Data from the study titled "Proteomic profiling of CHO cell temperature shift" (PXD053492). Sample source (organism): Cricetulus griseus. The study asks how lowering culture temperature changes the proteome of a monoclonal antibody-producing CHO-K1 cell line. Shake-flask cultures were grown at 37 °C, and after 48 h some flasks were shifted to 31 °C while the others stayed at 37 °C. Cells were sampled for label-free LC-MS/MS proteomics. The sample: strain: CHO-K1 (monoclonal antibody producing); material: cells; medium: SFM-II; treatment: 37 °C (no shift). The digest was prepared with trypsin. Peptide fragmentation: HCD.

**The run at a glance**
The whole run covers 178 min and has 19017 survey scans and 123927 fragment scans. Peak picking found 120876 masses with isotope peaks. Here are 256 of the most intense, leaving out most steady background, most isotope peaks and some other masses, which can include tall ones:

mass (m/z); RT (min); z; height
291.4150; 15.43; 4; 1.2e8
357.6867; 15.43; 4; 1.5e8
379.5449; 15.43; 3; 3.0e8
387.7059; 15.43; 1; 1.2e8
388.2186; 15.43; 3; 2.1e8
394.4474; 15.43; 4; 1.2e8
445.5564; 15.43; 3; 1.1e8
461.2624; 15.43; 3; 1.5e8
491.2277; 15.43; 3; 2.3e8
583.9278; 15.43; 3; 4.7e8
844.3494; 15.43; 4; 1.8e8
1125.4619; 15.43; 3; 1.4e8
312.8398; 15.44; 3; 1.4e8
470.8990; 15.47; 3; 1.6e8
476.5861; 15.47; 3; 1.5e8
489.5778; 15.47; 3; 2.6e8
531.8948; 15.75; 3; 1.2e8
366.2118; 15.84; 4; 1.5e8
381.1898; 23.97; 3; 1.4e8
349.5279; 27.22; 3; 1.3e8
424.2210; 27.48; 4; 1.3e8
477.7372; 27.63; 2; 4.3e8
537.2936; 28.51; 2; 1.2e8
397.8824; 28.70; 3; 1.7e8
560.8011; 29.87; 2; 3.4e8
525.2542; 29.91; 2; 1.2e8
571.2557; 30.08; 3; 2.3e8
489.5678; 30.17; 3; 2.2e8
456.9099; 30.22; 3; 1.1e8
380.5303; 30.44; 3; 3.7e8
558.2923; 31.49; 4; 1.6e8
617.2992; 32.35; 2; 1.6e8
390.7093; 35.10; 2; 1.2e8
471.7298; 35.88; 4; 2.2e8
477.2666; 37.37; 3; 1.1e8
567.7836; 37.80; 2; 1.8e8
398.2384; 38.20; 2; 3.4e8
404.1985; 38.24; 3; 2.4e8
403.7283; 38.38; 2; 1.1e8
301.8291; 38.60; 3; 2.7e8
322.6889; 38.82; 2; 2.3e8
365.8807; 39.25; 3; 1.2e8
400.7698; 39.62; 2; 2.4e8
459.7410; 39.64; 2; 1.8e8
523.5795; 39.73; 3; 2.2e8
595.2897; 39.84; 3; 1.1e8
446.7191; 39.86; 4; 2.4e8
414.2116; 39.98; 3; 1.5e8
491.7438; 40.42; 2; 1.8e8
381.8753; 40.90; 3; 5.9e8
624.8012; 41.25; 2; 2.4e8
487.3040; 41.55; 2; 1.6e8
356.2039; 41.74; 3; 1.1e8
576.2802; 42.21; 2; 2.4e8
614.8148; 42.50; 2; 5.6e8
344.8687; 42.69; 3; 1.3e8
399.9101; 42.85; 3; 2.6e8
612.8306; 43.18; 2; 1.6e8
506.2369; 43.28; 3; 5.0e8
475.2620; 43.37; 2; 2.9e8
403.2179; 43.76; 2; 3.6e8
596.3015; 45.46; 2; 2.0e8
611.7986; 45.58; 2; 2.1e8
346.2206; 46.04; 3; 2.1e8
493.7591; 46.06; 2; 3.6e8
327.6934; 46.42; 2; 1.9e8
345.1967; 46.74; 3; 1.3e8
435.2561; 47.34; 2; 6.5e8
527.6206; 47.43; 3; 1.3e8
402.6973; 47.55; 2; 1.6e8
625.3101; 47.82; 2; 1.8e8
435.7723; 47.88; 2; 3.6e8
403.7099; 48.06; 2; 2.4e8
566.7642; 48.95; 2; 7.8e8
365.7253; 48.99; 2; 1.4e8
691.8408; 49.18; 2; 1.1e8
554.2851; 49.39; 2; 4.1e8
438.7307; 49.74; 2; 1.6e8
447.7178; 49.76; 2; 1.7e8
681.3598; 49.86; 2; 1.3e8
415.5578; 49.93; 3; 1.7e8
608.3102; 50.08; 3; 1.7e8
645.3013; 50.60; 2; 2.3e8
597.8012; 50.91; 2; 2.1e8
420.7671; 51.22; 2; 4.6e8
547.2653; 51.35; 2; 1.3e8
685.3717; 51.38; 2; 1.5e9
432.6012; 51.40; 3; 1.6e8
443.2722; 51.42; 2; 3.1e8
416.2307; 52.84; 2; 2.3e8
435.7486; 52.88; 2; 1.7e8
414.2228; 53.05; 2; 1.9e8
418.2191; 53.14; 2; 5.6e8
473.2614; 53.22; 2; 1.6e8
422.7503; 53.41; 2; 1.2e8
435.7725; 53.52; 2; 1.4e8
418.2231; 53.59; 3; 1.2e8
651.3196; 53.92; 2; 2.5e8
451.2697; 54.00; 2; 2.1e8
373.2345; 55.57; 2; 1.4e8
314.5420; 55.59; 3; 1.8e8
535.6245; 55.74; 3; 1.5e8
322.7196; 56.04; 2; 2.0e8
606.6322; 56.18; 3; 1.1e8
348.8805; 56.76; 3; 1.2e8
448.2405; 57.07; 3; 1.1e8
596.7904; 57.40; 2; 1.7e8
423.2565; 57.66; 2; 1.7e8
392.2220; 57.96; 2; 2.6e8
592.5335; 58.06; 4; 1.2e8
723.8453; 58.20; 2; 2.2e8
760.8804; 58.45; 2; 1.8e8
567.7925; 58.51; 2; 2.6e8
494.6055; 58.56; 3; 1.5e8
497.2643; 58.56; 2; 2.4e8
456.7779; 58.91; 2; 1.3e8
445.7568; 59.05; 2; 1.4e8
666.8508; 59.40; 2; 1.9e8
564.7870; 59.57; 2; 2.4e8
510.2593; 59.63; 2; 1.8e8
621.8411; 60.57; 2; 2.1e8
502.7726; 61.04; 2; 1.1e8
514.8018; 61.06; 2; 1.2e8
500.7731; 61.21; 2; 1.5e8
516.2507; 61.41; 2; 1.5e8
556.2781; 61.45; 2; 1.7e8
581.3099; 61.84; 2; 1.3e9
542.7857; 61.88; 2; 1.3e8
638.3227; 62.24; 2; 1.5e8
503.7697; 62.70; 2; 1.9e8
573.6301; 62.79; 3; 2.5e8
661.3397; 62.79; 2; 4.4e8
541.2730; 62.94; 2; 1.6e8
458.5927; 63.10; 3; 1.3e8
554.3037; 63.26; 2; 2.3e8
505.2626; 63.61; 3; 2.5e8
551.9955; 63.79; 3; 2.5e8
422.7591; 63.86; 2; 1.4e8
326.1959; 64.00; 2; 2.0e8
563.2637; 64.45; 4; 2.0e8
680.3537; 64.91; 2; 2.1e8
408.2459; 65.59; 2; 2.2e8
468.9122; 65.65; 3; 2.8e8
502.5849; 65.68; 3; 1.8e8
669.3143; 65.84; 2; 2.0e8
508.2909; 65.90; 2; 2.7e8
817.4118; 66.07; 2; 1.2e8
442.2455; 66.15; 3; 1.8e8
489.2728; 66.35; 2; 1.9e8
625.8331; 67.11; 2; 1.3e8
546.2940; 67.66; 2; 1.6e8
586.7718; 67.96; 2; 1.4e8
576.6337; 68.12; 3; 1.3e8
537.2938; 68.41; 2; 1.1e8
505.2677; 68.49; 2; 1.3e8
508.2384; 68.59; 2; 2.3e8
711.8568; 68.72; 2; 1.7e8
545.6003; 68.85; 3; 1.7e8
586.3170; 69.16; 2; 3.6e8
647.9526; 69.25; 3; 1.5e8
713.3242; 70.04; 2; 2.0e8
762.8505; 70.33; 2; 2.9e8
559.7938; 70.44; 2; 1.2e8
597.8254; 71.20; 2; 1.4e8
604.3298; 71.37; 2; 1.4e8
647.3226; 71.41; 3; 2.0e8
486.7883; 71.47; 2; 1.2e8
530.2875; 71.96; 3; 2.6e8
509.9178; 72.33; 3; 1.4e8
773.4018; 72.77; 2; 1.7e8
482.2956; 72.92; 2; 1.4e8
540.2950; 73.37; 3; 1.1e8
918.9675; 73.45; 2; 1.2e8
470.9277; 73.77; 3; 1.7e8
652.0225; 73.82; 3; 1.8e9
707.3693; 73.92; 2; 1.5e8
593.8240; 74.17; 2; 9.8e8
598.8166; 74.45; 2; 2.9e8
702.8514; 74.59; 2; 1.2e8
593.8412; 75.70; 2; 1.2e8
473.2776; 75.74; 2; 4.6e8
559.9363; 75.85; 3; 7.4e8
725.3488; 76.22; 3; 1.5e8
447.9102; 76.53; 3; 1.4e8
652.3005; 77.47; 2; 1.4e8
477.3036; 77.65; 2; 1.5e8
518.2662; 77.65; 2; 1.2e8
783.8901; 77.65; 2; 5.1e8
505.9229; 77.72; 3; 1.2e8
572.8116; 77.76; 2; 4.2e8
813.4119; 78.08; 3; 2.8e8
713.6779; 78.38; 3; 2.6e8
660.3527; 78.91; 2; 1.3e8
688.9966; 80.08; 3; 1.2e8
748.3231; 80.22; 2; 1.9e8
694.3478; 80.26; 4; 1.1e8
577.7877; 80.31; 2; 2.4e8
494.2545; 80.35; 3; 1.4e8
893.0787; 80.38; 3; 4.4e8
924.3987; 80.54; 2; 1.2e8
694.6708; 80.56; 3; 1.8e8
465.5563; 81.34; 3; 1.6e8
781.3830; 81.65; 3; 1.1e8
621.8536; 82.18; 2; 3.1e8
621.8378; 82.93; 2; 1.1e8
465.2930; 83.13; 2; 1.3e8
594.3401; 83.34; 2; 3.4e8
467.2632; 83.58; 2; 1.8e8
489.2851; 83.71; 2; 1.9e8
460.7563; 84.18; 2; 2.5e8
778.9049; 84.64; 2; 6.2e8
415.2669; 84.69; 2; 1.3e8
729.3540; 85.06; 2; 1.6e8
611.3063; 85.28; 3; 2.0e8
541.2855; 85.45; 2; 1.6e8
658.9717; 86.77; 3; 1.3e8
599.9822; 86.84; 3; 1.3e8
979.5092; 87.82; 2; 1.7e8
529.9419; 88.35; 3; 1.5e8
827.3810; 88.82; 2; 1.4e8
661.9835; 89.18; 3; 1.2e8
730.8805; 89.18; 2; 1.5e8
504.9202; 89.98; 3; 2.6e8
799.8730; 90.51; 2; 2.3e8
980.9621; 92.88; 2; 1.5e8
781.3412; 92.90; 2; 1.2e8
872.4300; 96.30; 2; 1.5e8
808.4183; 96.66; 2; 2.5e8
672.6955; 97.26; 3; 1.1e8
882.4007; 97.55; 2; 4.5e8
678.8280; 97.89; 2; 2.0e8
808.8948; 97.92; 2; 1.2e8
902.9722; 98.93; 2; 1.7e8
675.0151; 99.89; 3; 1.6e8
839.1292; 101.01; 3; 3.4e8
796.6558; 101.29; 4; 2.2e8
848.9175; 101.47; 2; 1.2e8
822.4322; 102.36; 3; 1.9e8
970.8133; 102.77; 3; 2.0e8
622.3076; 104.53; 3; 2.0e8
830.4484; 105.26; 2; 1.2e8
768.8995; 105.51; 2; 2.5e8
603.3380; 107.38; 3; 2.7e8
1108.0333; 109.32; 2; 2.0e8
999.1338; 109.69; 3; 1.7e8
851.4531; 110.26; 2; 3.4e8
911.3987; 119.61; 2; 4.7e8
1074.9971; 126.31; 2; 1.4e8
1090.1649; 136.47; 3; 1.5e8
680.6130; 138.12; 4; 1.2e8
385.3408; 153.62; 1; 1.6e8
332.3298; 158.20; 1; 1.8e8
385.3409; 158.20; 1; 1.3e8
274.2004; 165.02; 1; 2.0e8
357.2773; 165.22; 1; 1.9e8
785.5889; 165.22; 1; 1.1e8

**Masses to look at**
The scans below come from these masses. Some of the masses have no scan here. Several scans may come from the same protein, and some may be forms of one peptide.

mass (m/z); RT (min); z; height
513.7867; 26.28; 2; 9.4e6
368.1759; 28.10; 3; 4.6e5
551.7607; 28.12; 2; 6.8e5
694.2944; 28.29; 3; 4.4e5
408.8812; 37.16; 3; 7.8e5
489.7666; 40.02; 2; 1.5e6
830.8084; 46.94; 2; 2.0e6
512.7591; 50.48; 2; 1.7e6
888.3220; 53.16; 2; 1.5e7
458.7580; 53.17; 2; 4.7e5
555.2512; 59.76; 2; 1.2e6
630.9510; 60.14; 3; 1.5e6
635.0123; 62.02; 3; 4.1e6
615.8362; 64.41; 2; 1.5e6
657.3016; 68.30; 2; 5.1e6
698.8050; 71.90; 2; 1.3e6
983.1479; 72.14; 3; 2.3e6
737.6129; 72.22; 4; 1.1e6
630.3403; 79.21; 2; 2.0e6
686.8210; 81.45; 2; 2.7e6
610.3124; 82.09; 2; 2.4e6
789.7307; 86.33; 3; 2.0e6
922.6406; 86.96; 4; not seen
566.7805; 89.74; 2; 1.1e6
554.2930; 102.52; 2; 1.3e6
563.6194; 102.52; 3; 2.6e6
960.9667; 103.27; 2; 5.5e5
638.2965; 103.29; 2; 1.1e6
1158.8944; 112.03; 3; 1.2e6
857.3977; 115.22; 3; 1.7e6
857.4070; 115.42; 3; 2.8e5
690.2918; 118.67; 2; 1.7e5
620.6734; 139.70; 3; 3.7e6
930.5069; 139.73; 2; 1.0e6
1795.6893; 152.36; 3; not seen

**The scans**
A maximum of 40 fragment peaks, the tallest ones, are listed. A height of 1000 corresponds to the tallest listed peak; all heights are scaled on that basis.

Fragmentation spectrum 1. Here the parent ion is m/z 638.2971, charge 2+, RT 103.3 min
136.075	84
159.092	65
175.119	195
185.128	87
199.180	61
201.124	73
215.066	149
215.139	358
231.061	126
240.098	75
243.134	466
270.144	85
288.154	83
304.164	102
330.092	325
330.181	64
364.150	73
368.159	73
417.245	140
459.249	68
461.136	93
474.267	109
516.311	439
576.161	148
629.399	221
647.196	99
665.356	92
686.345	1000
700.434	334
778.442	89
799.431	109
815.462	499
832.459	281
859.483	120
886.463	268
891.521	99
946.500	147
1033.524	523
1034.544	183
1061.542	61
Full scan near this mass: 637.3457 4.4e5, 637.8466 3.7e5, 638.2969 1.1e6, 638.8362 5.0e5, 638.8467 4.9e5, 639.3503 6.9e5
Candidates: {"(ac)-GDDMDAIVLER": "99%"}
Peak labels: y1 at 175.119; b2 at 215.066; y2 at 304.164; b3 at 330.092; y3 at 417.245; b4 at 461.136; y4 at 516.311; b5 at 576.161; y5 at 629.399; b6 at 647.196; y6 at 700.434; y7 at 815.462; y8 at 946.500; y9 at 1061.542
Probably co-isolated: IEFSLPDLEGR, 2+, precursor 638.33. Ions: b2 at 243.134; y4 at 474.267; y6 at 686.345; y7 at 799.431; y8 at 886.463

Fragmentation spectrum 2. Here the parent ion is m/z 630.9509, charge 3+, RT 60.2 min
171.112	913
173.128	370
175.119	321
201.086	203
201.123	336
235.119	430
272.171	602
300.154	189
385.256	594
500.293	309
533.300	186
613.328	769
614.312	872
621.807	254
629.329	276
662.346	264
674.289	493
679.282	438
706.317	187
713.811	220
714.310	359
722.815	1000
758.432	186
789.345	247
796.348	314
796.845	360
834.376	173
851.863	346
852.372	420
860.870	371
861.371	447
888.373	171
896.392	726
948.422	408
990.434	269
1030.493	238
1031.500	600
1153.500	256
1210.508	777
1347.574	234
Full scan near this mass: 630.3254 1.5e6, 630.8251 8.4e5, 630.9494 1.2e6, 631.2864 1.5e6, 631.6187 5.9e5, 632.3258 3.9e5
Candidates: {"VAEFPHGYSNC(cam)EDIPR": "99%"}
Peak labels: b2 at 171.112; y1 at 175.119; int(AE) at 201.086; int(PH) at 235.119; y2 at 272.171; b3 at 300.154; y3 at 385.256; y5 at 629.329; y11^2 at 674.289; y12-H2O^2 at 713.811; y12-NH3^2 at 714.310; y12^2 at 722.815; y6 at 789.345; y13^2 at 796.348; y13^2+i at 796.845; y14-H2O^2 at 851.863; y14-H2O^2+i at 852.372; y14^2 at 860.870; y14^2+i at 861.371; y15^2 at 896.392; y8 at 990.434; y9 at 1153.500; y10 at 1210.508; y11 at 1347.574

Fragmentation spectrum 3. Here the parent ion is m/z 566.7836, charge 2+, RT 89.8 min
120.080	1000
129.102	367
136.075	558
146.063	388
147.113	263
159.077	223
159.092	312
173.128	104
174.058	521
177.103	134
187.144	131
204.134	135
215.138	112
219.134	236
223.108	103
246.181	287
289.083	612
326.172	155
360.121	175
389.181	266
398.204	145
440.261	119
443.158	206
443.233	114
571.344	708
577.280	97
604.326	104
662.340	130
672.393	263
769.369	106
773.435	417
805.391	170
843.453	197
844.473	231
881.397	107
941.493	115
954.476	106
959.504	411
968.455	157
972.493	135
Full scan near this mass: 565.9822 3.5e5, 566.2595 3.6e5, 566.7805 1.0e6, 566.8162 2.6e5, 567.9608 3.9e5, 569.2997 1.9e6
Candidates: {"(ac)-MDATTPLDVK": "90%"}
Peak labels: y1-H2O at 129.102; a1 at 146.063; y1 at 147.113; b1 at 174.058; y2 at 246.181; b2 at 289.083; int(PLD) at 326.172; b3 at 360.121; b4-H2O at 443.158; y5 at 571.344; y6 at 672.393; y7 at 773.435; y8 at 844.473; y9-H2O at 941.493; y9 at 959.504

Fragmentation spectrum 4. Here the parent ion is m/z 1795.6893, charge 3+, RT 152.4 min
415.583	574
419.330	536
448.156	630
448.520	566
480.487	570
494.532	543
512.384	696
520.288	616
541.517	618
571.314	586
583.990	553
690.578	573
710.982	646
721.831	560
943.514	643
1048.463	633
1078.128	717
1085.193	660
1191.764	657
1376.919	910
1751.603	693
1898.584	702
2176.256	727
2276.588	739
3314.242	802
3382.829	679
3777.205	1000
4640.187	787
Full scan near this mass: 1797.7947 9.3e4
Candidates: no peptide assigned

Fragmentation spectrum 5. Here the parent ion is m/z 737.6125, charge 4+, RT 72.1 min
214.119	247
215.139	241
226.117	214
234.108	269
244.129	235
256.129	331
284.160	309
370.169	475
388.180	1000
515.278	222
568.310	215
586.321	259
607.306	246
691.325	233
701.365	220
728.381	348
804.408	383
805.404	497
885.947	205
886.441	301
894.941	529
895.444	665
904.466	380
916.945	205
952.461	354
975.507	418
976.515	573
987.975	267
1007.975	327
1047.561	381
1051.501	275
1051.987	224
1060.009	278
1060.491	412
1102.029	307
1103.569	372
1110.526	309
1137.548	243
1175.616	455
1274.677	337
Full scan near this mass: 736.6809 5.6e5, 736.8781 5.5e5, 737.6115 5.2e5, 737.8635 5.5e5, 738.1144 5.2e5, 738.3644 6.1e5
Candidates: {"VTTAAAAAATSQDPEQHLTELREPAPGTN": "90%"}
Peak labels: int(AAA) at 214.119; int(LT) at 215.139; int(APG) at 226.117; y2 at 234.108; int(TAA) at 244.129; int(PGT) at 256.129; b3-H2O at 284.160; y4-H2O at 370.169; y4 at 388.180; b6 at 515.278; b7-H2O at 568.310; b7 at 586.321; b9 at 728.381; y16-H2O^2 at 885.947; b26^3 at 886.441; y16^2 at 894.941; y16^2+i at 895.444; y17^2 at 952.461; y18-NH3^2 at 1007.975; y19-NH3^2 at 1051.501; y19^2 at 1060.009; y20-NH3^2 at 1102.029; y20^2 at 1110.526; y21-NH3^2 at 1137.548

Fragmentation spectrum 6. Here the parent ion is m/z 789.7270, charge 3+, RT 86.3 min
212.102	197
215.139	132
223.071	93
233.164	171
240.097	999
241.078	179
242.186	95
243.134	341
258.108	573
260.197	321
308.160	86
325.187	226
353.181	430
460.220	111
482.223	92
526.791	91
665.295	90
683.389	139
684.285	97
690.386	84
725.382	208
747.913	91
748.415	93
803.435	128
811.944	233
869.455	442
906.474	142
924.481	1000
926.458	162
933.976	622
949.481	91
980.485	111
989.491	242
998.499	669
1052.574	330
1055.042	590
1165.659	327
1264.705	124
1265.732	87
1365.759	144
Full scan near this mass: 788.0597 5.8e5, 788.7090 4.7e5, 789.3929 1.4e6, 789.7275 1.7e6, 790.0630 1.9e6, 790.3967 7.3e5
Candidates: {"EQLEEDQETVLKPQFYEIK picked at isotope +1": "99%"}
Peak labels: int(LE-CO) at 215.139; b2-H2O at 240.097; b2-NH3 at 241.078; y2-H2O at 242.186; int(LE) at 243.134; b2 at 258.108; y2 at 260.197; b3-H2O at 353.181; b4-H2O at 482.223; y8^2 at 526.791; int(PQFYE) at 665.295; y11^2 at 683.389; y12^2 at 747.913; y12^2+i at 748.415; y13-NH3^2 at 803.435; y13^2 at 811.944; y14^2 at 869.455; y7-H2O at 906.474; y7 at 924.481; y15^2 at 933.976; y16^2 at 998.499; y8 at 1052.574; y17^2 at 1055.042; y9 at 1165.659

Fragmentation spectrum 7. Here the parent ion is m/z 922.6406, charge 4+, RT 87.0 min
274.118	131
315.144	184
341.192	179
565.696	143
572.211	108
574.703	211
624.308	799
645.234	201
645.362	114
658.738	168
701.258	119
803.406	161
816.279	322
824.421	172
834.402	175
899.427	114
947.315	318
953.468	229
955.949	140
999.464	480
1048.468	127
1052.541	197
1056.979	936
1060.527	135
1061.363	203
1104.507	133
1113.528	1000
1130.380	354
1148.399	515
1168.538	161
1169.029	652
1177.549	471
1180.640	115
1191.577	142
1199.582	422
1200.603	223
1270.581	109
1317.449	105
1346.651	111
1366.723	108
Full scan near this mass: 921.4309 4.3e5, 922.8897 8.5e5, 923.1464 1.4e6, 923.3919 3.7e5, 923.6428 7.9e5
Candidates: {"NPC(cam)AEEDMNSWQIDSNEGDEWKVESLPGEHGK": "90%", "PNC(cam)AEEDMNSWQIDSNEGDEWKVESLPGEHGK": "5%"}
The peaks leave doubt about the order of one residue pair.
Peak labels (best match): int(SW) at 274.118; int(WQ) at 315.144; y3 at 341.192; b5 at 572.211; y6 at 624.308; b6 at 701.258; b7 at 816.279; y8 at 824.421; y15^2 at 834.402; b8 at 947.315; y9 at 953.468; y17^2 at 955.949; y18^2 at 999.464; y19-NH3^2 at 1048.468; y10 at 1052.541; y19^2 at 1056.979; b9 at 1061.363; y20-H2O^2 at 1104.507; y20^2 at 1113.528; b10-H2O at 1130.380; b10 at 1148.399; y21-H2O^2 at 1168.538; y21-NH3^2 at 1169.029; y21^2 at 1177.549; y11 at 1180.640; y22^2 at 1270.581; b11-NH3 at 1317.449; y12 at 1366.723

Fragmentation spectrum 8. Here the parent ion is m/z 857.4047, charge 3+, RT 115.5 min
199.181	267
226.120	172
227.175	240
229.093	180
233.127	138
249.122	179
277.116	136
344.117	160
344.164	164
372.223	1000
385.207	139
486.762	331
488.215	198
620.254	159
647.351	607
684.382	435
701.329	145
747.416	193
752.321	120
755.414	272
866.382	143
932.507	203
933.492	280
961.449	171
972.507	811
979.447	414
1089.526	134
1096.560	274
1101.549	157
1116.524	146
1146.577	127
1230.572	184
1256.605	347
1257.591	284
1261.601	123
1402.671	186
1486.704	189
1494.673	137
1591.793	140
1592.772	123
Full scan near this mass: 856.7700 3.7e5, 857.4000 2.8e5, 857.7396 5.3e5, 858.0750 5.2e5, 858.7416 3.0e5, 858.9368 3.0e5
Candidates: {"EFFAEQNLPYTEEPFNEIPGAK": "90%"}
Peak labels: int(PGA) at 226.120; a2 at 249.122; b2 at 277.116; y4 at 372.223; y9^2 at 486.762; int(EPFN) at 488.215; int(PYTEE) at 620.254; b6 at 752.321; b7 at 866.382; b8-H2O at 961.449; y9 at 972.507; b8 at 979.447; y10 at 1101.549

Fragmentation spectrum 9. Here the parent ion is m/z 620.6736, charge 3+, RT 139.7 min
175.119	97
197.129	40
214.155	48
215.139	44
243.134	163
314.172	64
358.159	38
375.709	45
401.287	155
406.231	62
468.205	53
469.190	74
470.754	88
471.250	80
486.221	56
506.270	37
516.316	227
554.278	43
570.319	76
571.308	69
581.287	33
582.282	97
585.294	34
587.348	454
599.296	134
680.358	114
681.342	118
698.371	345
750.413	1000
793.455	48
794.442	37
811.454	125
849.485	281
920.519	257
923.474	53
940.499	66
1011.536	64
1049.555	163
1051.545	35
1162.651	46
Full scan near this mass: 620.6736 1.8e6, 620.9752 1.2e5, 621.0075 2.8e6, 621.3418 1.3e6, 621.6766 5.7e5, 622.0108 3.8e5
Candidates: {"QLEDLVIEAVYADILR": "99%"}
Peak labels: y1 at 175.119; a2 at 214.155; int(LE-CO) at 215.139; int(LE) at 243.134; int(IEA) at 314.172; int(LED) at 358.159; y6^2 at 375.709; y3 at 401.287; b4-H2O at 468.205; b4-NH3 at 469.190; b4 at 486.221; y4 at 516.316; y5-NH3 at 570.319; a5 at 571.308; b5-H2O at 581.287; b5-NH3 at 582.282; y5 at 587.348; b5 at 599.296; b6-H2O at 680.358; b6-NH3 at 681.342; b6 at 698.371; y6 at 750.413; b7-H2O at 793.455; b7 at 811.454; y7 at 849.485; y8 at 920.519; b8-NH3 at 923.474; b8 at 940.499; b9 at 1011.536; y9 at 1049.555; y10 at 1162.651

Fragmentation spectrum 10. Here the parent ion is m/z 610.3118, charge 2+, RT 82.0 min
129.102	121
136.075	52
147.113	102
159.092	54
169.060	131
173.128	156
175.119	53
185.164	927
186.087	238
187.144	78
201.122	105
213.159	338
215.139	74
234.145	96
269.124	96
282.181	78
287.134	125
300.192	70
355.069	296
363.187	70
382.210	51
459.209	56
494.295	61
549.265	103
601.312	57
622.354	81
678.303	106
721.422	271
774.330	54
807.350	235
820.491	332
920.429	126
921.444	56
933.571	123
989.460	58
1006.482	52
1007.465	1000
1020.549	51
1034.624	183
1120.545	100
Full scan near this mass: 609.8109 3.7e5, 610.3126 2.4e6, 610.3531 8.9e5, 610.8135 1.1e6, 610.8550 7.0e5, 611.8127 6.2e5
Candidates: {"VLSLEEWESK": "99%"}
Peak labels: y1-H2O at 129.102; y1 at 147.113; Imm-W at 159.092; int(LS-CO) at 173.128; a2 at 185.164; int(LS) at 201.122; b2 at 213.159; y2 at 234.145; b3-H2O at 282.181; b3 at 300.192; y3 at 363.187; int(SLEE) at 459.209; y4 at 549.265; precursor-H2O^2 at 601.312; y5 at 678.303; y6 at 807.350; y7 at 920.429; y8-H2O at 989.460; y8 at 1007.465; y9 at 1120.545
Probably co-isolated: GQTLVVQFTVK, 2+, precursor 610.35. Ions: b2 at 186.087; b3 at 287.134; y4 at 494.295; y5 at 622.354; y6 at 721.422; y7 at 820.491; y8 at 933.571; y9 at 1034.624

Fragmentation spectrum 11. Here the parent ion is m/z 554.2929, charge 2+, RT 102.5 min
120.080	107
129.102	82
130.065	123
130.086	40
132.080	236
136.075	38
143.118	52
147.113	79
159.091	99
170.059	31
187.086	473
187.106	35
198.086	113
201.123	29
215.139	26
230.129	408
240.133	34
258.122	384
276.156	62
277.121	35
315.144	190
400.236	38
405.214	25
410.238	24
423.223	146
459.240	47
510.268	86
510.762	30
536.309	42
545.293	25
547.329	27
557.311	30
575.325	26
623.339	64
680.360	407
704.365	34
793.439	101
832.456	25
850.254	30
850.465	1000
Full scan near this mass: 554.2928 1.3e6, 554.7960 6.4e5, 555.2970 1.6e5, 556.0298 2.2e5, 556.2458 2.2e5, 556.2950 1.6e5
Candidates: {"AWGIGSLFEK": "99%"}
Peak labels: Imm-F at 120.080; y1-H2O at 129.102; y1-NH3 at 130.086; y1 at 147.113; Imm-W at 159.091; int(SL) at 201.123; a2 at 230.129; b2 at 258.122; y2 at 276.156; b3 at 315.144; y3-H2O at 405.214; y3 at 423.223; y4 at 536.309; precursor-H2O^2 at 545.293; y5 at 623.339; y6 at 680.360; y7 at 793.439; y8-H2O at 832.456; y8 at 850.465

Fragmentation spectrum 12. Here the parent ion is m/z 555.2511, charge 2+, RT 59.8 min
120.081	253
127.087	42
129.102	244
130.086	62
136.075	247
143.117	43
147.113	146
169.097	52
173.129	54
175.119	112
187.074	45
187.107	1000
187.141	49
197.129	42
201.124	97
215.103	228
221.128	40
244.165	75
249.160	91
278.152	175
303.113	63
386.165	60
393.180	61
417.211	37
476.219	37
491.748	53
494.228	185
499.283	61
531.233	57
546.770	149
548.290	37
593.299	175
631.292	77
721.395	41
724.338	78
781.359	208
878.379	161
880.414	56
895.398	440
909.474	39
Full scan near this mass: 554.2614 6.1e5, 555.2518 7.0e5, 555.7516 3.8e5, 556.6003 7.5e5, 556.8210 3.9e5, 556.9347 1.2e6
Candidates: {"DVNGMVTDMK": "99%"}
Peak labels: y1-H2O at 129.102; y1-NH3 at 130.086; y1 at 147.113; int(VT-CO) at 173.129; a2 at 187.107; int(VT) at 201.124; b2 at 215.103; y2 at 278.152; int(NGM) at 303.113; b4 at 386.165; y3 at 393.180; y4-H2O at 476.219; y4 at 494.228; y5 at 593.299; y6 at 724.338; y7 at 781.359; y8-NH3 at 878.379; y8 at 895.398

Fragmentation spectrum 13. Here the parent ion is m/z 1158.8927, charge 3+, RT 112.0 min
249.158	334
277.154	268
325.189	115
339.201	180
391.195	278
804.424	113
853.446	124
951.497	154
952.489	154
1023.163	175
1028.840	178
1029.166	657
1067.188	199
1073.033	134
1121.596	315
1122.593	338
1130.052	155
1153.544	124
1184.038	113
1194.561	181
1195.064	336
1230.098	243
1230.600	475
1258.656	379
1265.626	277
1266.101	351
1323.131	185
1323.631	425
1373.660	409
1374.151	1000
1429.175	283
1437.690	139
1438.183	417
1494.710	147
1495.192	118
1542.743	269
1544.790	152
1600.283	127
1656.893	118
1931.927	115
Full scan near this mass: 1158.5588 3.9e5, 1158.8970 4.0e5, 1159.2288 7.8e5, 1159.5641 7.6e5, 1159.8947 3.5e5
Candidates: {"YLNPLQTDAAENNVC(cam)DIN(deam)AVHGLFATGTIEGR": "90%"}
Peak labels: a2 at 249.158; b2 at 277.154; int(LNP) at 325.189; b3 at 391.195; y8 at 804.424; y9 at 951.497; y29^3 at 1028.840; y20^2 at 1073.033; y11 at 1121.596; y11+i at 1122.593; y21^2 at 1130.052; y22^2 at 1194.561; y22^2+i at 1195.064; y23^2 at 1230.098; y23^2+i at 1230.600; y12 at 1258.656; y24^2 at 1265.626; y25^2 at 1323.131; y25^2+i at 1323.631; y26^2 at 1373.660; y26^2+i at 1374.151; y27-NH3^2 at 1429.175; y27^2 at 1437.690; y27^2+i at 1438.183; y29^2 at 1542.743; y16 at 1656.893; y18 at 1931.927

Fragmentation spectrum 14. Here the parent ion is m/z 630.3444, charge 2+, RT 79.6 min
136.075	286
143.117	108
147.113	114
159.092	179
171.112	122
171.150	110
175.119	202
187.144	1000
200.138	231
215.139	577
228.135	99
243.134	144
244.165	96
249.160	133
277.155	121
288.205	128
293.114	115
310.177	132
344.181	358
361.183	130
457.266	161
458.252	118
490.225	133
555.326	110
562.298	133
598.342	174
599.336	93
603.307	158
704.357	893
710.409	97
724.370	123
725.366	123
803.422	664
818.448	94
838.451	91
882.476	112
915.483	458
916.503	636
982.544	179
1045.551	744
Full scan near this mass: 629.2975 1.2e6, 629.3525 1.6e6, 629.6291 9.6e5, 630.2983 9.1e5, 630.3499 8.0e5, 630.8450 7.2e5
Candidates: {"TLELVTIEGER": "99%"}
Peak labels: y1 at 175.119; a2 at 187.144; b2 at 215.139; int(LE) at 243.134; b3 at 344.181; y3 at 361.183; b4 at 457.266; y4 at 490.225; y5 at 603.307; y6 at 704.357; y7 at 803.422; y8 at 916.503; y9 at 1045.551

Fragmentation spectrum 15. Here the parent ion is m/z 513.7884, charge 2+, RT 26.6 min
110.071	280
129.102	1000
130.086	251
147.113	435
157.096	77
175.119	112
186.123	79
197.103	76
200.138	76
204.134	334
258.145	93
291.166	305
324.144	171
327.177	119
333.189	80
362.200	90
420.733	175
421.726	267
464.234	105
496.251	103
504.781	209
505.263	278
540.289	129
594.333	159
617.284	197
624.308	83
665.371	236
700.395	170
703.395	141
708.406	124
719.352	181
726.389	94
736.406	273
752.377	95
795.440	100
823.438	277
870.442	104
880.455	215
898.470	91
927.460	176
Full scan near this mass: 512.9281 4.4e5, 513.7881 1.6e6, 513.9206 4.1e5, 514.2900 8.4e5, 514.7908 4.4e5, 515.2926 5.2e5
Candidates: {"(ac)-AGRPAVAASGK": "99%"}
Peak labels: y1-H2O at 129.102; y1-NH3 at 130.086; y1 at 147.113; y2-H2O at 186.123; y2 at 204.134; y6-NH3^2 at 258.145; y3 at 291.166; b3 at 327.177; b7^2 at 333.189; y4 at 362.200; precursor-H2O^2 at 504.781; b6 at 594.333; b7 at 665.371; y8 at 700.395; b8 at 736.406; a9 at 795.440; b9 at 823.438; b10 at 880.455

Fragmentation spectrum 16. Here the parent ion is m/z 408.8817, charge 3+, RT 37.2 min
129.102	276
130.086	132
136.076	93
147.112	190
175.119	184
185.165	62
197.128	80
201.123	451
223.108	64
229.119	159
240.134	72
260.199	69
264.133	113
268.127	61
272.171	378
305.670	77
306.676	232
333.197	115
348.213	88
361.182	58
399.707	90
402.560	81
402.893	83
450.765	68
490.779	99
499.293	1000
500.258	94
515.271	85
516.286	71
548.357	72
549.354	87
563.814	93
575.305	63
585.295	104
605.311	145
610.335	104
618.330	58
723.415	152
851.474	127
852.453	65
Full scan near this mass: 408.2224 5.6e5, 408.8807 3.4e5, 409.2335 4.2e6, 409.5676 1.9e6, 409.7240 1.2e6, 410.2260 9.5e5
Candidates: {"GDRTPLPTDPR": "90%"}
Peak labels: y1 at 175.119; b5^2 at 264.133; y2 at 272.171; y10-H2O^2 at 575.305; y5 at 585.295

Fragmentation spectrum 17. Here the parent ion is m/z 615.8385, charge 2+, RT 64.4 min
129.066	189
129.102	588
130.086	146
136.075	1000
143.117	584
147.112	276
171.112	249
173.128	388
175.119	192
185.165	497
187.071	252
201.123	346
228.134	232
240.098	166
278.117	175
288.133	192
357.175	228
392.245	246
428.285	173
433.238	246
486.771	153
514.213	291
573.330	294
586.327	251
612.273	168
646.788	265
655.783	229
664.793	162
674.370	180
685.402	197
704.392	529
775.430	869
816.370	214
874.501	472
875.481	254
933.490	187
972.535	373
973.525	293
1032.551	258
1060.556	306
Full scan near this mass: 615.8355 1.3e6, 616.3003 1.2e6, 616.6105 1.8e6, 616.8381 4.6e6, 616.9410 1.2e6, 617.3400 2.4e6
Candidates: {"GLGEVAGTITGQK": "99%"}
Peak labels: y1-H2O at 129.102; y1-NH3 at 130.086; a2 at 143.117; y1 at 147.112; b2 at 171.112; b3 at 228.134; b4 at 357.175; y4 at 433.238; y7 at 704.392; y8 at 775.430; y9 at 874.501; y11 at 1060.556

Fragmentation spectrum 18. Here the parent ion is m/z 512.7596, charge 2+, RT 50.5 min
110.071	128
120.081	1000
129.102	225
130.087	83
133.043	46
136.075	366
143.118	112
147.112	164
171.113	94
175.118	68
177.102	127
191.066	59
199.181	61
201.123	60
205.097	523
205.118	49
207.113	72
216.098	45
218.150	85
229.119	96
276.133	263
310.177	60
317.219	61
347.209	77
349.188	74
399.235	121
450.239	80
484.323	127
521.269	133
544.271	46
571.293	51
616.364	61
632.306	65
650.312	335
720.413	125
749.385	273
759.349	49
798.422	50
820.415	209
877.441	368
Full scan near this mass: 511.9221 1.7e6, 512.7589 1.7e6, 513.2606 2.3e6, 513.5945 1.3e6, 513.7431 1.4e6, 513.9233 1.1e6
Candidates: {"FGAVEATMAK": "99%"}
Peak labels: Imm-F at 120.081; y1-H2O at 129.102; y1-NH3 at 130.087; int(AV-CO) at 143.118; y1 at 147.112; int(AV) at 171.113; a2 at 177.102; y2-NH3 at 201.123; b2 at 205.097; y2 at 218.150; int(VE) at 229.119; b3 at 276.133; y3 at 349.188; y4 at 450.239; y5 at 521.269; y6-H2O at 632.306; y6 at 650.312; y7 at 749.385; y8 at 820.415; y9 at 877.441

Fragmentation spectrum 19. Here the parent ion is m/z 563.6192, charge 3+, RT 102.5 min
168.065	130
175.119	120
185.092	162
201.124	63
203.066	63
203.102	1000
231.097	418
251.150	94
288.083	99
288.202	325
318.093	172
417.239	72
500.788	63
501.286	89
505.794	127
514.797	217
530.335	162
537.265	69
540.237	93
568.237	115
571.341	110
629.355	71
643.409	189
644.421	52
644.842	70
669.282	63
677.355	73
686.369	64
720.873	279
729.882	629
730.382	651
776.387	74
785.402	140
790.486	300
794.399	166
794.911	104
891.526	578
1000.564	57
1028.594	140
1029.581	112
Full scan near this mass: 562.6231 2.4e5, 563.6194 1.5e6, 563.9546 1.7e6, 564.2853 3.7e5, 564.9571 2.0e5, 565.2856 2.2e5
Candidates: {"TESDDLHTFLLEIR": "99%"}
Peak labels: y1 at 175.119; int(SD) at 203.066; a2 at 203.102; b2 at 231.097; int(LH) at 251.150; y2 at 288.202; int(SDD) at 318.093; y3 at 417.239; y8-H2O^2 at 505.794; y8^2 at 514.797; y4 at 530.335; y9^2 at 571.341; y5 at 643.409; y11-H2O^2 at 677.355; y11^2 at 686.369; y12-H2O^2 at 720.873; y12^2 at 729.882; y12^2+i at 730.382; y13-H2O^2 at 785.402; y6 at 790.486; y13^2 at 794.399; y7 at 891.526; y8 at 1028.594

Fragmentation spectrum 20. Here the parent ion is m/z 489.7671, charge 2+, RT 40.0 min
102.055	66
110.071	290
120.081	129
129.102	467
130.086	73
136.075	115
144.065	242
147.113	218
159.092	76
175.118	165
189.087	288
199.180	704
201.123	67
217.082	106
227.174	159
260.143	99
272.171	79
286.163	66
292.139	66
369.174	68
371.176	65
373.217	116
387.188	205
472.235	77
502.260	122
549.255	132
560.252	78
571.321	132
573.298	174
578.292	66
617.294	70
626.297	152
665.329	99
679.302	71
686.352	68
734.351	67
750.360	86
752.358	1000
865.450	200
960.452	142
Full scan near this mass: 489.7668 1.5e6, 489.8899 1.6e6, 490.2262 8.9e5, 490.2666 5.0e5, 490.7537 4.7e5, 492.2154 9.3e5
Candidates: {"LLSSC(cam)GTIK": "99%"}
Peak labels: y1-H2O at 129.102; y1-NH3 at 130.086; y1 at 147.113; a2 at 199.180; y4-NH3^2 at 201.123; b2 at 227.174; y5 at 578.292; y6 at 665.329; y7-H2O at 734.351; y7 at 752.358; y8 at 865.450
Probably co-isolated: DTPGHGSGWAETPR, 3+, precursor 489.89. Ions: y1 at 175.118; b2 at 217.082; y2 at 272.171; y3 at 373.217; y4 at 502.260; y5 at 573.298; y9 at 960.452

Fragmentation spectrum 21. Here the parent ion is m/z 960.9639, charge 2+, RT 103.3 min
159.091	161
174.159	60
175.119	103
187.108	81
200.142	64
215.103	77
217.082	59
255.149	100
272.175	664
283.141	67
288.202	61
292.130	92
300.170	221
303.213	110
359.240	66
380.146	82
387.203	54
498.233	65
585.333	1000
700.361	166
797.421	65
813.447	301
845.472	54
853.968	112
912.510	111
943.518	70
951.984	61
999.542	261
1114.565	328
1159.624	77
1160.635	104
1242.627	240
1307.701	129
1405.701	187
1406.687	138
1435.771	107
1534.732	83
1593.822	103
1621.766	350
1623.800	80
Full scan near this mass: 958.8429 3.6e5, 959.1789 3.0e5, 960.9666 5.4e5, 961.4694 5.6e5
Candidates: {"WISEYQDSVLDPEALR": "99%"}
Peak labels: Imm-W at 159.091; y1 at 175.119; int(SV) at 187.108; int(SE) at 217.082; a2 at 272.175; y2 at 288.202; int(YQ) at 292.130; b2 at 300.170; y3 at 359.240; int(SEY) at 380.146; b3 at 387.203; b4-H2O at 498.233; y5 at 585.333; y6 at 700.361; y7 at 813.447; y8 at 912.510; y9 at 999.542; y10 at 1114.565; y11 at 1242.627; y12 at 1405.701; y13 at 1534.732; y14 at 1621.766

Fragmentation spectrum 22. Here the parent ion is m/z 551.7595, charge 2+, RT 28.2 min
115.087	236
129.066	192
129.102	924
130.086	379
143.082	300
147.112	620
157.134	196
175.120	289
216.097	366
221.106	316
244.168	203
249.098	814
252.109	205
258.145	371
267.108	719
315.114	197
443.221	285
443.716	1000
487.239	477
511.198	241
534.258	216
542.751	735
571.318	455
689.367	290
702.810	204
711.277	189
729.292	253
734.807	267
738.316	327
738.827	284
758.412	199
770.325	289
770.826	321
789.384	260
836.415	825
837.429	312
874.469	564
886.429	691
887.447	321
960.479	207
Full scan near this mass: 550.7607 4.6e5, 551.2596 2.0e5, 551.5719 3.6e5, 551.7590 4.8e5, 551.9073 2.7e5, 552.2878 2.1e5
Candidates: {"EHFDAEVQK": "99%"}
Peak labels: y1-H2O at 129.102; y1-NH3 at 130.086; y1 at 147.112; b2-H2O at 249.098; y2-NH3 at 258.145; b2 at 267.108; y8^2 at 487.239; precursor-H2O^2 at 542.751; b6-H2O at 711.277; y7 at 836.415

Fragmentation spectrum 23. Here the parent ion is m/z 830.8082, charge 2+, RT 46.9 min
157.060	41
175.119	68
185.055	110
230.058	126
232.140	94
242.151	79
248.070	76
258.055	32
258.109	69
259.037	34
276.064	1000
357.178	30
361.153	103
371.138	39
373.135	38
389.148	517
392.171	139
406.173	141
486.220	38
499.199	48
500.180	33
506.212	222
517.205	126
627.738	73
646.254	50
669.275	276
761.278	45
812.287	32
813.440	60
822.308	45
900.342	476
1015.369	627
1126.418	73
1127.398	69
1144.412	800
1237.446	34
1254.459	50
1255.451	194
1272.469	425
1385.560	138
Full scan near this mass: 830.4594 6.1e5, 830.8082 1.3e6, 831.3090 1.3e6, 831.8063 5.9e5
Candidates: {"C(cam)DLQEDAC(cam)YNC(cam)GR": "99%"}
Peak labels: y1 at 175.119; y2 at 232.140; int(LQ) at 242.151; a2 at 248.070; b2-H2O at 258.055; int(QE) at 258.109; b2 at 276.064; int(DLQ) at 357.178; a3 at 361.153; b3-H2O at 371.138; int(QED) at 373.135; b3 at 389.148; y3 at 392.171; int(DLQE) at 486.220; b4-H2O at 499.199; b4-NH3 at 500.180; y4 at 506.212; b4 at 517.205; y10-H2O^2 at 627.738; b5 at 646.254; y5 at 669.275; b6 at 761.278; y6-NH3 at 812.287; y7 at 900.342; y8 at 1015.369; y9 at 1144.412; y10-H2O at 1254.459; y10-NH3 at 1255.451; y10 at 1272.469; y11 at 1385.560

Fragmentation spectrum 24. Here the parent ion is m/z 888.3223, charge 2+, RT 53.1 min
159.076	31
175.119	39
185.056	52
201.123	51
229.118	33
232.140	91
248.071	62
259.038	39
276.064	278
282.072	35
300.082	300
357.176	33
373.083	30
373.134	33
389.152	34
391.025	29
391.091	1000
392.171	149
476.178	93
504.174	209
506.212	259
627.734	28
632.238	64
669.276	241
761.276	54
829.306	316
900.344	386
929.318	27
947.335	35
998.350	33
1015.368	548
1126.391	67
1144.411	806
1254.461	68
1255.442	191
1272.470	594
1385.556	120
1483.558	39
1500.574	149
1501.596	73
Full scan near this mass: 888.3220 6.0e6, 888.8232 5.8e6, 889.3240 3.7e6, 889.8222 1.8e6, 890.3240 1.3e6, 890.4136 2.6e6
Relative to scan 23, this peptide measures about 115.03 Da heavier. The peaks in common include scan 23's y3, y4, y5, y7, y8, y9, y10 and y11. Moved by the same mass: scan 23's b2 to 391.091 (b3 here), b3 to 504.174 (b4 here), b4 to 632.238 (b5 here), b5 to 761.276 (b6 here).
Candidates: {"DC(cam)DLQEDAC(cam)YNC(cam)GR": "99%"}
Peak labels: y1 at 175.119; int(DL-CO) at 201.123; int(DL) at 229.118; y2 at 232.140; a2 at 248.071; b2 at 276.064; int(DLQ) at 357.176; b3-H2O at 373.083; int(QED) at 373.134; b3 at 391.091; y3 at 392.171; a4 at 476.178; b4 at 504.174; y4 at 506.212; y10-H2O^2 at 627.734; b5 at 632.238; y5 at 669.276; b6 at 761.276; y6 at 829.306; y7 at 900.344; b8 at 947.335; y8-NH3 at 998.350; y8 at 1015.368; y9-H2O at 1126.391; y9 at 1144.411; y10-H2O at 1254.461; y10-NH3 at 1255.442; y10 at 1272.470; y11 at 1385.556; y12-NH3 at 1483.558; y12 at 1500.574

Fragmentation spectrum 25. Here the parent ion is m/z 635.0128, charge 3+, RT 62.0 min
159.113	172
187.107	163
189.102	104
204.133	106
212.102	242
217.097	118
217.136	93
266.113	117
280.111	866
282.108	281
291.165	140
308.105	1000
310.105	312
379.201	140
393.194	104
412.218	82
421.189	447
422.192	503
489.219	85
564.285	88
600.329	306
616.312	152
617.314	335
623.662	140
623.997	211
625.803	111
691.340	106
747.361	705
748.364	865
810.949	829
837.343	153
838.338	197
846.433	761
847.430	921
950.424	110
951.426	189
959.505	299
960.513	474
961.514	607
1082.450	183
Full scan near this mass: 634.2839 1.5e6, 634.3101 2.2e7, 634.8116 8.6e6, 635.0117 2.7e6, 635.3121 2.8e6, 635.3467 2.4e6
Candidates: {"NPAPARPLPEDTVVIEGK": "60%"}
Peak labels: y2-NH3 at 187.107; y2 at 204.133; b2 at 212.102; b3-NH3 at 266.113; y11^2 at 600.329; y15^2 at 810.949
Probably co-isolated: C(cam)FIVGADNVGSK, 2+, precursor 633.82. Ions: y3 at 291.165; b2 at 308.105; b3 at 421.189; y8 at 747.361; y9 at 846.433

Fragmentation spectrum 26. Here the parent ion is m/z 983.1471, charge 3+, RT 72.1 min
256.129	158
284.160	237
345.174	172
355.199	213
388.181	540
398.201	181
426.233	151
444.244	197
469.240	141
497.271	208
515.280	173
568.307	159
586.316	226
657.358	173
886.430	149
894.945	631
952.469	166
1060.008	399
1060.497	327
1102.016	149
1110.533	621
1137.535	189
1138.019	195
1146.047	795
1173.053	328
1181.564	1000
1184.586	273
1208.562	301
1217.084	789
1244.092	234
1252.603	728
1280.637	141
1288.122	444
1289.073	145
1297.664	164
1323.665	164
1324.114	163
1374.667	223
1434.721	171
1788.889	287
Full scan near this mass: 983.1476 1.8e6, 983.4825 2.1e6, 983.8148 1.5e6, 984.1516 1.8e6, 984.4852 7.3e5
Same neutral mass as scan 5, in a different charge state and at about the same time. Recurring here: scan 5's b6, b7, y4, y16^2, y17^2, y19^2 and y20^2.
Candidates: {"VTTAAAAAATSQDPEQHLTELREPAPGTN": "99%"}
Peak labels: int(PGT) at 256.129; b3-H2O at 284.160; int(TTAA) at 345.174; b4-H2O at 355.199; y4 at 388.181; b5-H2O at 426.233; b5 at 444.244; y9-NH3^2 at 469.240; b6-H2O at 497.271; b6 at 515.280; b7-H2O at 568.307; b7 at 586.316; b8 at 657.358; y16-NH3^2 at 886.430; y16^2 at 894.945; y17^2 at 952.469; y19^2 at 1060.008; y20-NH3^2 at 1102.016; y20^2 at 1110.533; y21-NH3^2 at 1137.535; y21^2 at 1146.047; y22-NH3^2 at 1173.053; y22^2 at 1181.564; y11 at 1184.586; y23-NH3^2 at 1208.562; y23^2 at 1217.084; y24-NH3^2 at 1244.092; y24^2 at 1252.603; b25^2 at 1280.637; y25^2 at 1288.122; y12 at 1297.664; y13 at 1434.721; y16 at 1788.889

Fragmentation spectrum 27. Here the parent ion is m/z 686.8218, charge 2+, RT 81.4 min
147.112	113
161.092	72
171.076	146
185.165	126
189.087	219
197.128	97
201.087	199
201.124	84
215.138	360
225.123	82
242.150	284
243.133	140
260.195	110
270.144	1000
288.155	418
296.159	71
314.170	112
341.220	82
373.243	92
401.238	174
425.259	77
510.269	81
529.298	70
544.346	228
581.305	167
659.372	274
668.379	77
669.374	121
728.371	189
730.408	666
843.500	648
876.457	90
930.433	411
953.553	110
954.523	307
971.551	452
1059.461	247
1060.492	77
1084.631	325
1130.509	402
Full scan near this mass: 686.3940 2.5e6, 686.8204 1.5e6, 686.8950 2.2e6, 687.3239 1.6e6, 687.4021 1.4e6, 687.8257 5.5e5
Candidates: {"ELAESDFASTFR": "99%"}
Peak labels: a2 at 215.138; b2-H2O at 225.123; b2 at 243.133; b3-H2O at 296.159; b3 at 314.170; y4 at 510.269; y5 at 581.305; y6 at 728.371; y8 at 930.433; y9 at 1059.461; y10 at 1130.509
Probably co-isolated: STVIQLADGQVLK, 2+, precursor 686.39. Ions: y1 at 147.112; b2 at 189.087; y2 at 260.195; b3 at 288.155; b4 at 401.238; b5 at 529.298; y5 at 544.346; y6 at 659.372; y7 at 730.408; y9 at 971.551; y10 at 1084.631

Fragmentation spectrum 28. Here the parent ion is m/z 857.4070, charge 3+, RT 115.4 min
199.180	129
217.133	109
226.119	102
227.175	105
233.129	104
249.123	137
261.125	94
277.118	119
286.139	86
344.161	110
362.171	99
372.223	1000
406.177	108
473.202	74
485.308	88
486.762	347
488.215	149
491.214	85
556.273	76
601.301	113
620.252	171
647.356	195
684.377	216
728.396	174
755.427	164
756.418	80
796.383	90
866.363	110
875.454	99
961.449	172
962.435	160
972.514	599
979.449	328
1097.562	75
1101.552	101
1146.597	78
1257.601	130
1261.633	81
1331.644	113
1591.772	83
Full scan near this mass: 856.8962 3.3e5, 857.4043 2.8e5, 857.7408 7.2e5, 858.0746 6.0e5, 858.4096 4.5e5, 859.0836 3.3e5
The same precursor as scan 8 and at about the same time. Recurring here: that scan's b2, b7, b8, y4, y9, y9^2 and y10.
Candidates: {"EFFAEQNLPYTEEPFNEIPGAK": "90%"}
Peak labels: int(PGA) at 226.119; int(PY-CO) at 233.129; a2 at 249.123; int(PY) at 261.125; b2 at 277.118; int(PYT-H2O) at 344.161; int(PYT) at 362.171; y4 at 372.223; b3-H2O at 406.177; y5 at 485.308; y9^2 at 486.762; int(EPFN) at 488.215; int(PYTE) at 491.214; int(PYTEE) at 620.252; y7 at 728.396; y14^2 at 796.383; b7 at 866.363; y8 at 875.454; b8-H2O at 961.449; y9 at 972.514; b8 at 979.449; y10 at 1101.552; y12 at 1331.644; y14 at 1591.772

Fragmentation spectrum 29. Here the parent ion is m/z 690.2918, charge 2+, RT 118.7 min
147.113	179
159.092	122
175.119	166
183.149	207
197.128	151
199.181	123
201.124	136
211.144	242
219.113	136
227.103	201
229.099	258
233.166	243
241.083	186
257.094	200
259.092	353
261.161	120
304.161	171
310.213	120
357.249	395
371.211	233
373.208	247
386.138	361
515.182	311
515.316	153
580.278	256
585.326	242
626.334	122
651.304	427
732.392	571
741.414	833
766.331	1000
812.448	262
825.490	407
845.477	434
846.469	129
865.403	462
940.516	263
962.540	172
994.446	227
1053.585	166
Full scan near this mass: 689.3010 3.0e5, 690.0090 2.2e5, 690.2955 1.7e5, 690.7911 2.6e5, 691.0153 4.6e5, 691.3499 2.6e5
Candidates: {"C(pyrocam)LEEVDAFEER": "75%"}
Peak labels: y1 at 175.119; a2 at 229.099; b2 at 257.094; y2 at 304.161; b3 at 386.138; b4 at 515.182; y4 at 580.278; y5 at 651.304; y6 at 766.331; y7 at 865.403; y8 at 994.446

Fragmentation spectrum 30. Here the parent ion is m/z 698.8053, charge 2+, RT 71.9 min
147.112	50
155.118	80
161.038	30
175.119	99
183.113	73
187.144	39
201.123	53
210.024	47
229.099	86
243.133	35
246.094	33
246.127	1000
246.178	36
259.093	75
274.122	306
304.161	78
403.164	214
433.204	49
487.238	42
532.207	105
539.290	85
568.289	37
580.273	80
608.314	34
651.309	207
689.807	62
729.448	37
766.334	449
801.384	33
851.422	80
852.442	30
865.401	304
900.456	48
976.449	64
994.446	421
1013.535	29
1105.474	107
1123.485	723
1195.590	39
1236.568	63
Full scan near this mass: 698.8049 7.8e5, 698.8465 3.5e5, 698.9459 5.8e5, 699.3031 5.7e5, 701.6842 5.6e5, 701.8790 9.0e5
Candidates: {"C(cam)LEEVDAFEER": "99%"}
Peak labels: y1 at 175.119; int(LE) at 243.133; a2 at 246.127; int(EE) at 259.093; b2 at 274.122; y2 at 304.161; b3 at 403.164; y3 at 433.204; b4 at 532.207; y4 at 580.273; y5 at 651.309; y6 at 766.334; y7 at 865.401; y8 at 994.446; y9-H2O at 1105.474; y9 at 1123.485; y10 at 1236.568

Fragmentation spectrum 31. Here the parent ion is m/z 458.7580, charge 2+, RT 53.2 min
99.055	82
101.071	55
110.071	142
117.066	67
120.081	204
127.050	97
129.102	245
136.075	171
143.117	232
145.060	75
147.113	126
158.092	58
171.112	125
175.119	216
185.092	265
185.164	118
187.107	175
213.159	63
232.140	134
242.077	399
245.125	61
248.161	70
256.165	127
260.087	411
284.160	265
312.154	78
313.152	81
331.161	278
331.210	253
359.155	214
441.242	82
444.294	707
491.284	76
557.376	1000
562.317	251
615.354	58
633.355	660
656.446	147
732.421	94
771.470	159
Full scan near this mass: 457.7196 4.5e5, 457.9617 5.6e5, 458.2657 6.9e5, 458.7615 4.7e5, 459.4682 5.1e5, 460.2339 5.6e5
Candidates: {"(ac)-AAVAATAATK": "99%"}
Peak labels: y1-H2O at 129.102; y1 at 147.113; b2 at 185.092; y2 at 248.161; a3 at 256.165; b3 at 284.160; y5 at 491.284; y6 at 562.317; y7 at 633.355; y8 at 732.421

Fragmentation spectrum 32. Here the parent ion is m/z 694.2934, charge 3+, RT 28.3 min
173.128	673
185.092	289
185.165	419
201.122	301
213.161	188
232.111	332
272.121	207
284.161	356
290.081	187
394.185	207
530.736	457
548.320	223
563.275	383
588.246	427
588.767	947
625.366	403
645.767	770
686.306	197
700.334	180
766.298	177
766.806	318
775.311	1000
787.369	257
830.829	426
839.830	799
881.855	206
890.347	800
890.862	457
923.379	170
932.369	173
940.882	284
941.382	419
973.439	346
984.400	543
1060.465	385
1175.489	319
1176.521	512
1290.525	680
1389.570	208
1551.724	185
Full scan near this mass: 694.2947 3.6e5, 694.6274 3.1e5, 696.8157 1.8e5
Candidates: {"LSTTEC(cam)VDDSGESHSNNTK": "99%"}
Peak labels: a2 at 173.128; b2 at 201.122; b3-H2O at 284.161; int(EC(cam)) at 290.081; y7^2 at 394.185; y10^2 at 530.736; y5 at 563.275; y11^2 at 588.246; y12^2 at 645.767; y6 at 700.334; y14-H2O^2 at 766.298; y14-NH3^2 at 766.806; y14^2 at 775.311; y7 at 787.369; y15-H2O^2 at 830.829; y15^2 at 839.830; y16-NH3^2 at 881.855; y16^2 at 890.347; y17-NH3^2 at 932.369; y17^2 at 940.882; y17^2+i at 941.382; y9 at 973.439; y18^2 at 984.400; y10 at 1060.465; y11 at 1175.489; y12 at 1290.525; y13 at 1389.570

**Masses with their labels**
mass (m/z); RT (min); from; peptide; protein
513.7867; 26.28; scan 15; (ac)-AGRPAVAASGK; Cytochrome b-c1 complex subunit 7 (A0A8C2MX17)
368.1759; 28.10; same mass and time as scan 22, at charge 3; EHFDAEVQK; Tpmt
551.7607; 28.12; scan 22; EHFDAEVQK; Tpmt
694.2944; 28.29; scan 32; LSTTEC(cam)VDDSGESHSNNTK; Pxdn
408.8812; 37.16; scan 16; GDRTPLPTDPR; Pxdn
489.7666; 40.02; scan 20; LLSSC(cam)GTIK; Rrp7a
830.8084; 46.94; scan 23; C(cam)DLQEDAC(cam)YNC(cam)GR; Cellular nucleic acid-binding protein isoform 1 (A0A061HTF4)
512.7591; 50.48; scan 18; FGAVEATMAK; Ptges2
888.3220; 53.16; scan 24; DC(cam)DLQEDAC(cam)YNC(cam)GR; Cellular nucleic acid-binding protein isoform 1 (A0A061HTF4)
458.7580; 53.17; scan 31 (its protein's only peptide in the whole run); (ac)-AAVAATAATK; Hacd2 (rests on one peptide)
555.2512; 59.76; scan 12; DVNGMVTDMK; Nup214
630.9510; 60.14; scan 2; VAEFPHGYSNC(cam)EDIPR; Pxdn
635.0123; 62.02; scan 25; NPAPARPLPEDTVVIEGK (uncertain); F-box protein 6 (A0A3L7IA03), if the peptide is right
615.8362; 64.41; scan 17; GLGEVAGTITGQK; Sal-like protein 2 (A0A061IJY8)
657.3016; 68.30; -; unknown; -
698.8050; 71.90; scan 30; C(cam)LEEVDAFEER; Tpmt
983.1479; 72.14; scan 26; VTTAAAAAATSQDPEQHLTELREPAPGTN; Cops7a
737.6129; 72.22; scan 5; VTTAAAAAATSQDPEQHLTELREPAPGTN; Cops7a
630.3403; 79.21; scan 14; TLELVTIEGER; Nup214
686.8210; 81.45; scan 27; ELAESDFASTFR; Cops7a
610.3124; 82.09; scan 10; VLSLEEWESK; Tpmt
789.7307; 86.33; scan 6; EQLEEDQETVLKPQFYEIK picked at isotope +1; Nol10
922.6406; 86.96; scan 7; NPC(cam)AEEDMNSWQIDSNEGDEWKVESLPGEHGK; F-box protein 6 (A0A3L7IA03)
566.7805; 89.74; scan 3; (ac)-MDATTPLDVK; Tpmt
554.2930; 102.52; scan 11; AWGIGSLFEK; Tpmt
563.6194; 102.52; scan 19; TESDDLHTFLLEIR; Nup214
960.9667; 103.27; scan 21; WISEYQDSVLDPEALR; Rrp7a
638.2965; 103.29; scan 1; (ac)-GDDMDAIVLER; Nup214
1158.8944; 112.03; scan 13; YLNPLQTDAAENNVC(cam)DIN(deam)AVHGLFATGTIEGR; Nol10
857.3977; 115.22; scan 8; EFFAEQNLPYTEEPFNEIPGAK; Tpmt
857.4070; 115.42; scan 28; EFFAEQNLPYTEEPFNEIPGAK; Tpmt
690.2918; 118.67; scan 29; C(pyrocam)LEEVDAFEER (uncertain); Tpmt, if the peptide is right
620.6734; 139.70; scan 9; QLEDLVIEAVYADILR; Cops7a
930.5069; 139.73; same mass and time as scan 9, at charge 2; QLEDLVIEAVYADILR; Cops7a
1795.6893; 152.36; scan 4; unknown; -

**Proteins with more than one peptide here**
- Scans 1, 12, 14 and 19: 4 peptides of Nuclear pore complex protein Nup214 (Nup214, A0A9J7JWP6). These scans cover residues 2-12, 147-156, 416-426 and 739-752 of its 2079 residues.
- Scans 2, 16 and 32: 3 peptides of Peroxidasin (Pxdn, G3HBI1). These scans cover residues 375-385, 1288-1303 and 1406-1424 of its 1475 residues.
- Scans 3, 8, 10, 11, 22, 28 and 30: 6 peptides of Thiopurine S-methyltransferase (Tpmt, A0A8C2LC84). These scans cover residues 1-19, 22-31, 97-118, 215-225 and 228-237 of its 244 residues. Scan 29 may belong here too.
- Scans 5, 9, 26 and 27: 3 peptides of COP9 signalosome complex subunit 7a (Cops7a, G3GUN6). These scans cover residues 54-65, 127-142 and 222-250 of its 275 residues.
- Scans 6 and 13: 2 peptides of Nucleolar protein 10 (Nol10, G3HB02). These scans cover residues 168-199 and 580-598 of its 690 residues.
- Scans 20 and 21: 2 peptides of Ribosomal RNA-processing protein 7 homolog A (Rrp7a, A0A9J7FA88). These scans cover residues 78-86 and 155-170 of its 280 residues.
- Scans 23 and 24: 2 peptides of Cellular nucleic acid-binding protein isoform 1 (H671_21513, A0A061HTF4). These scans cover residues 25-38 of its 136 residues.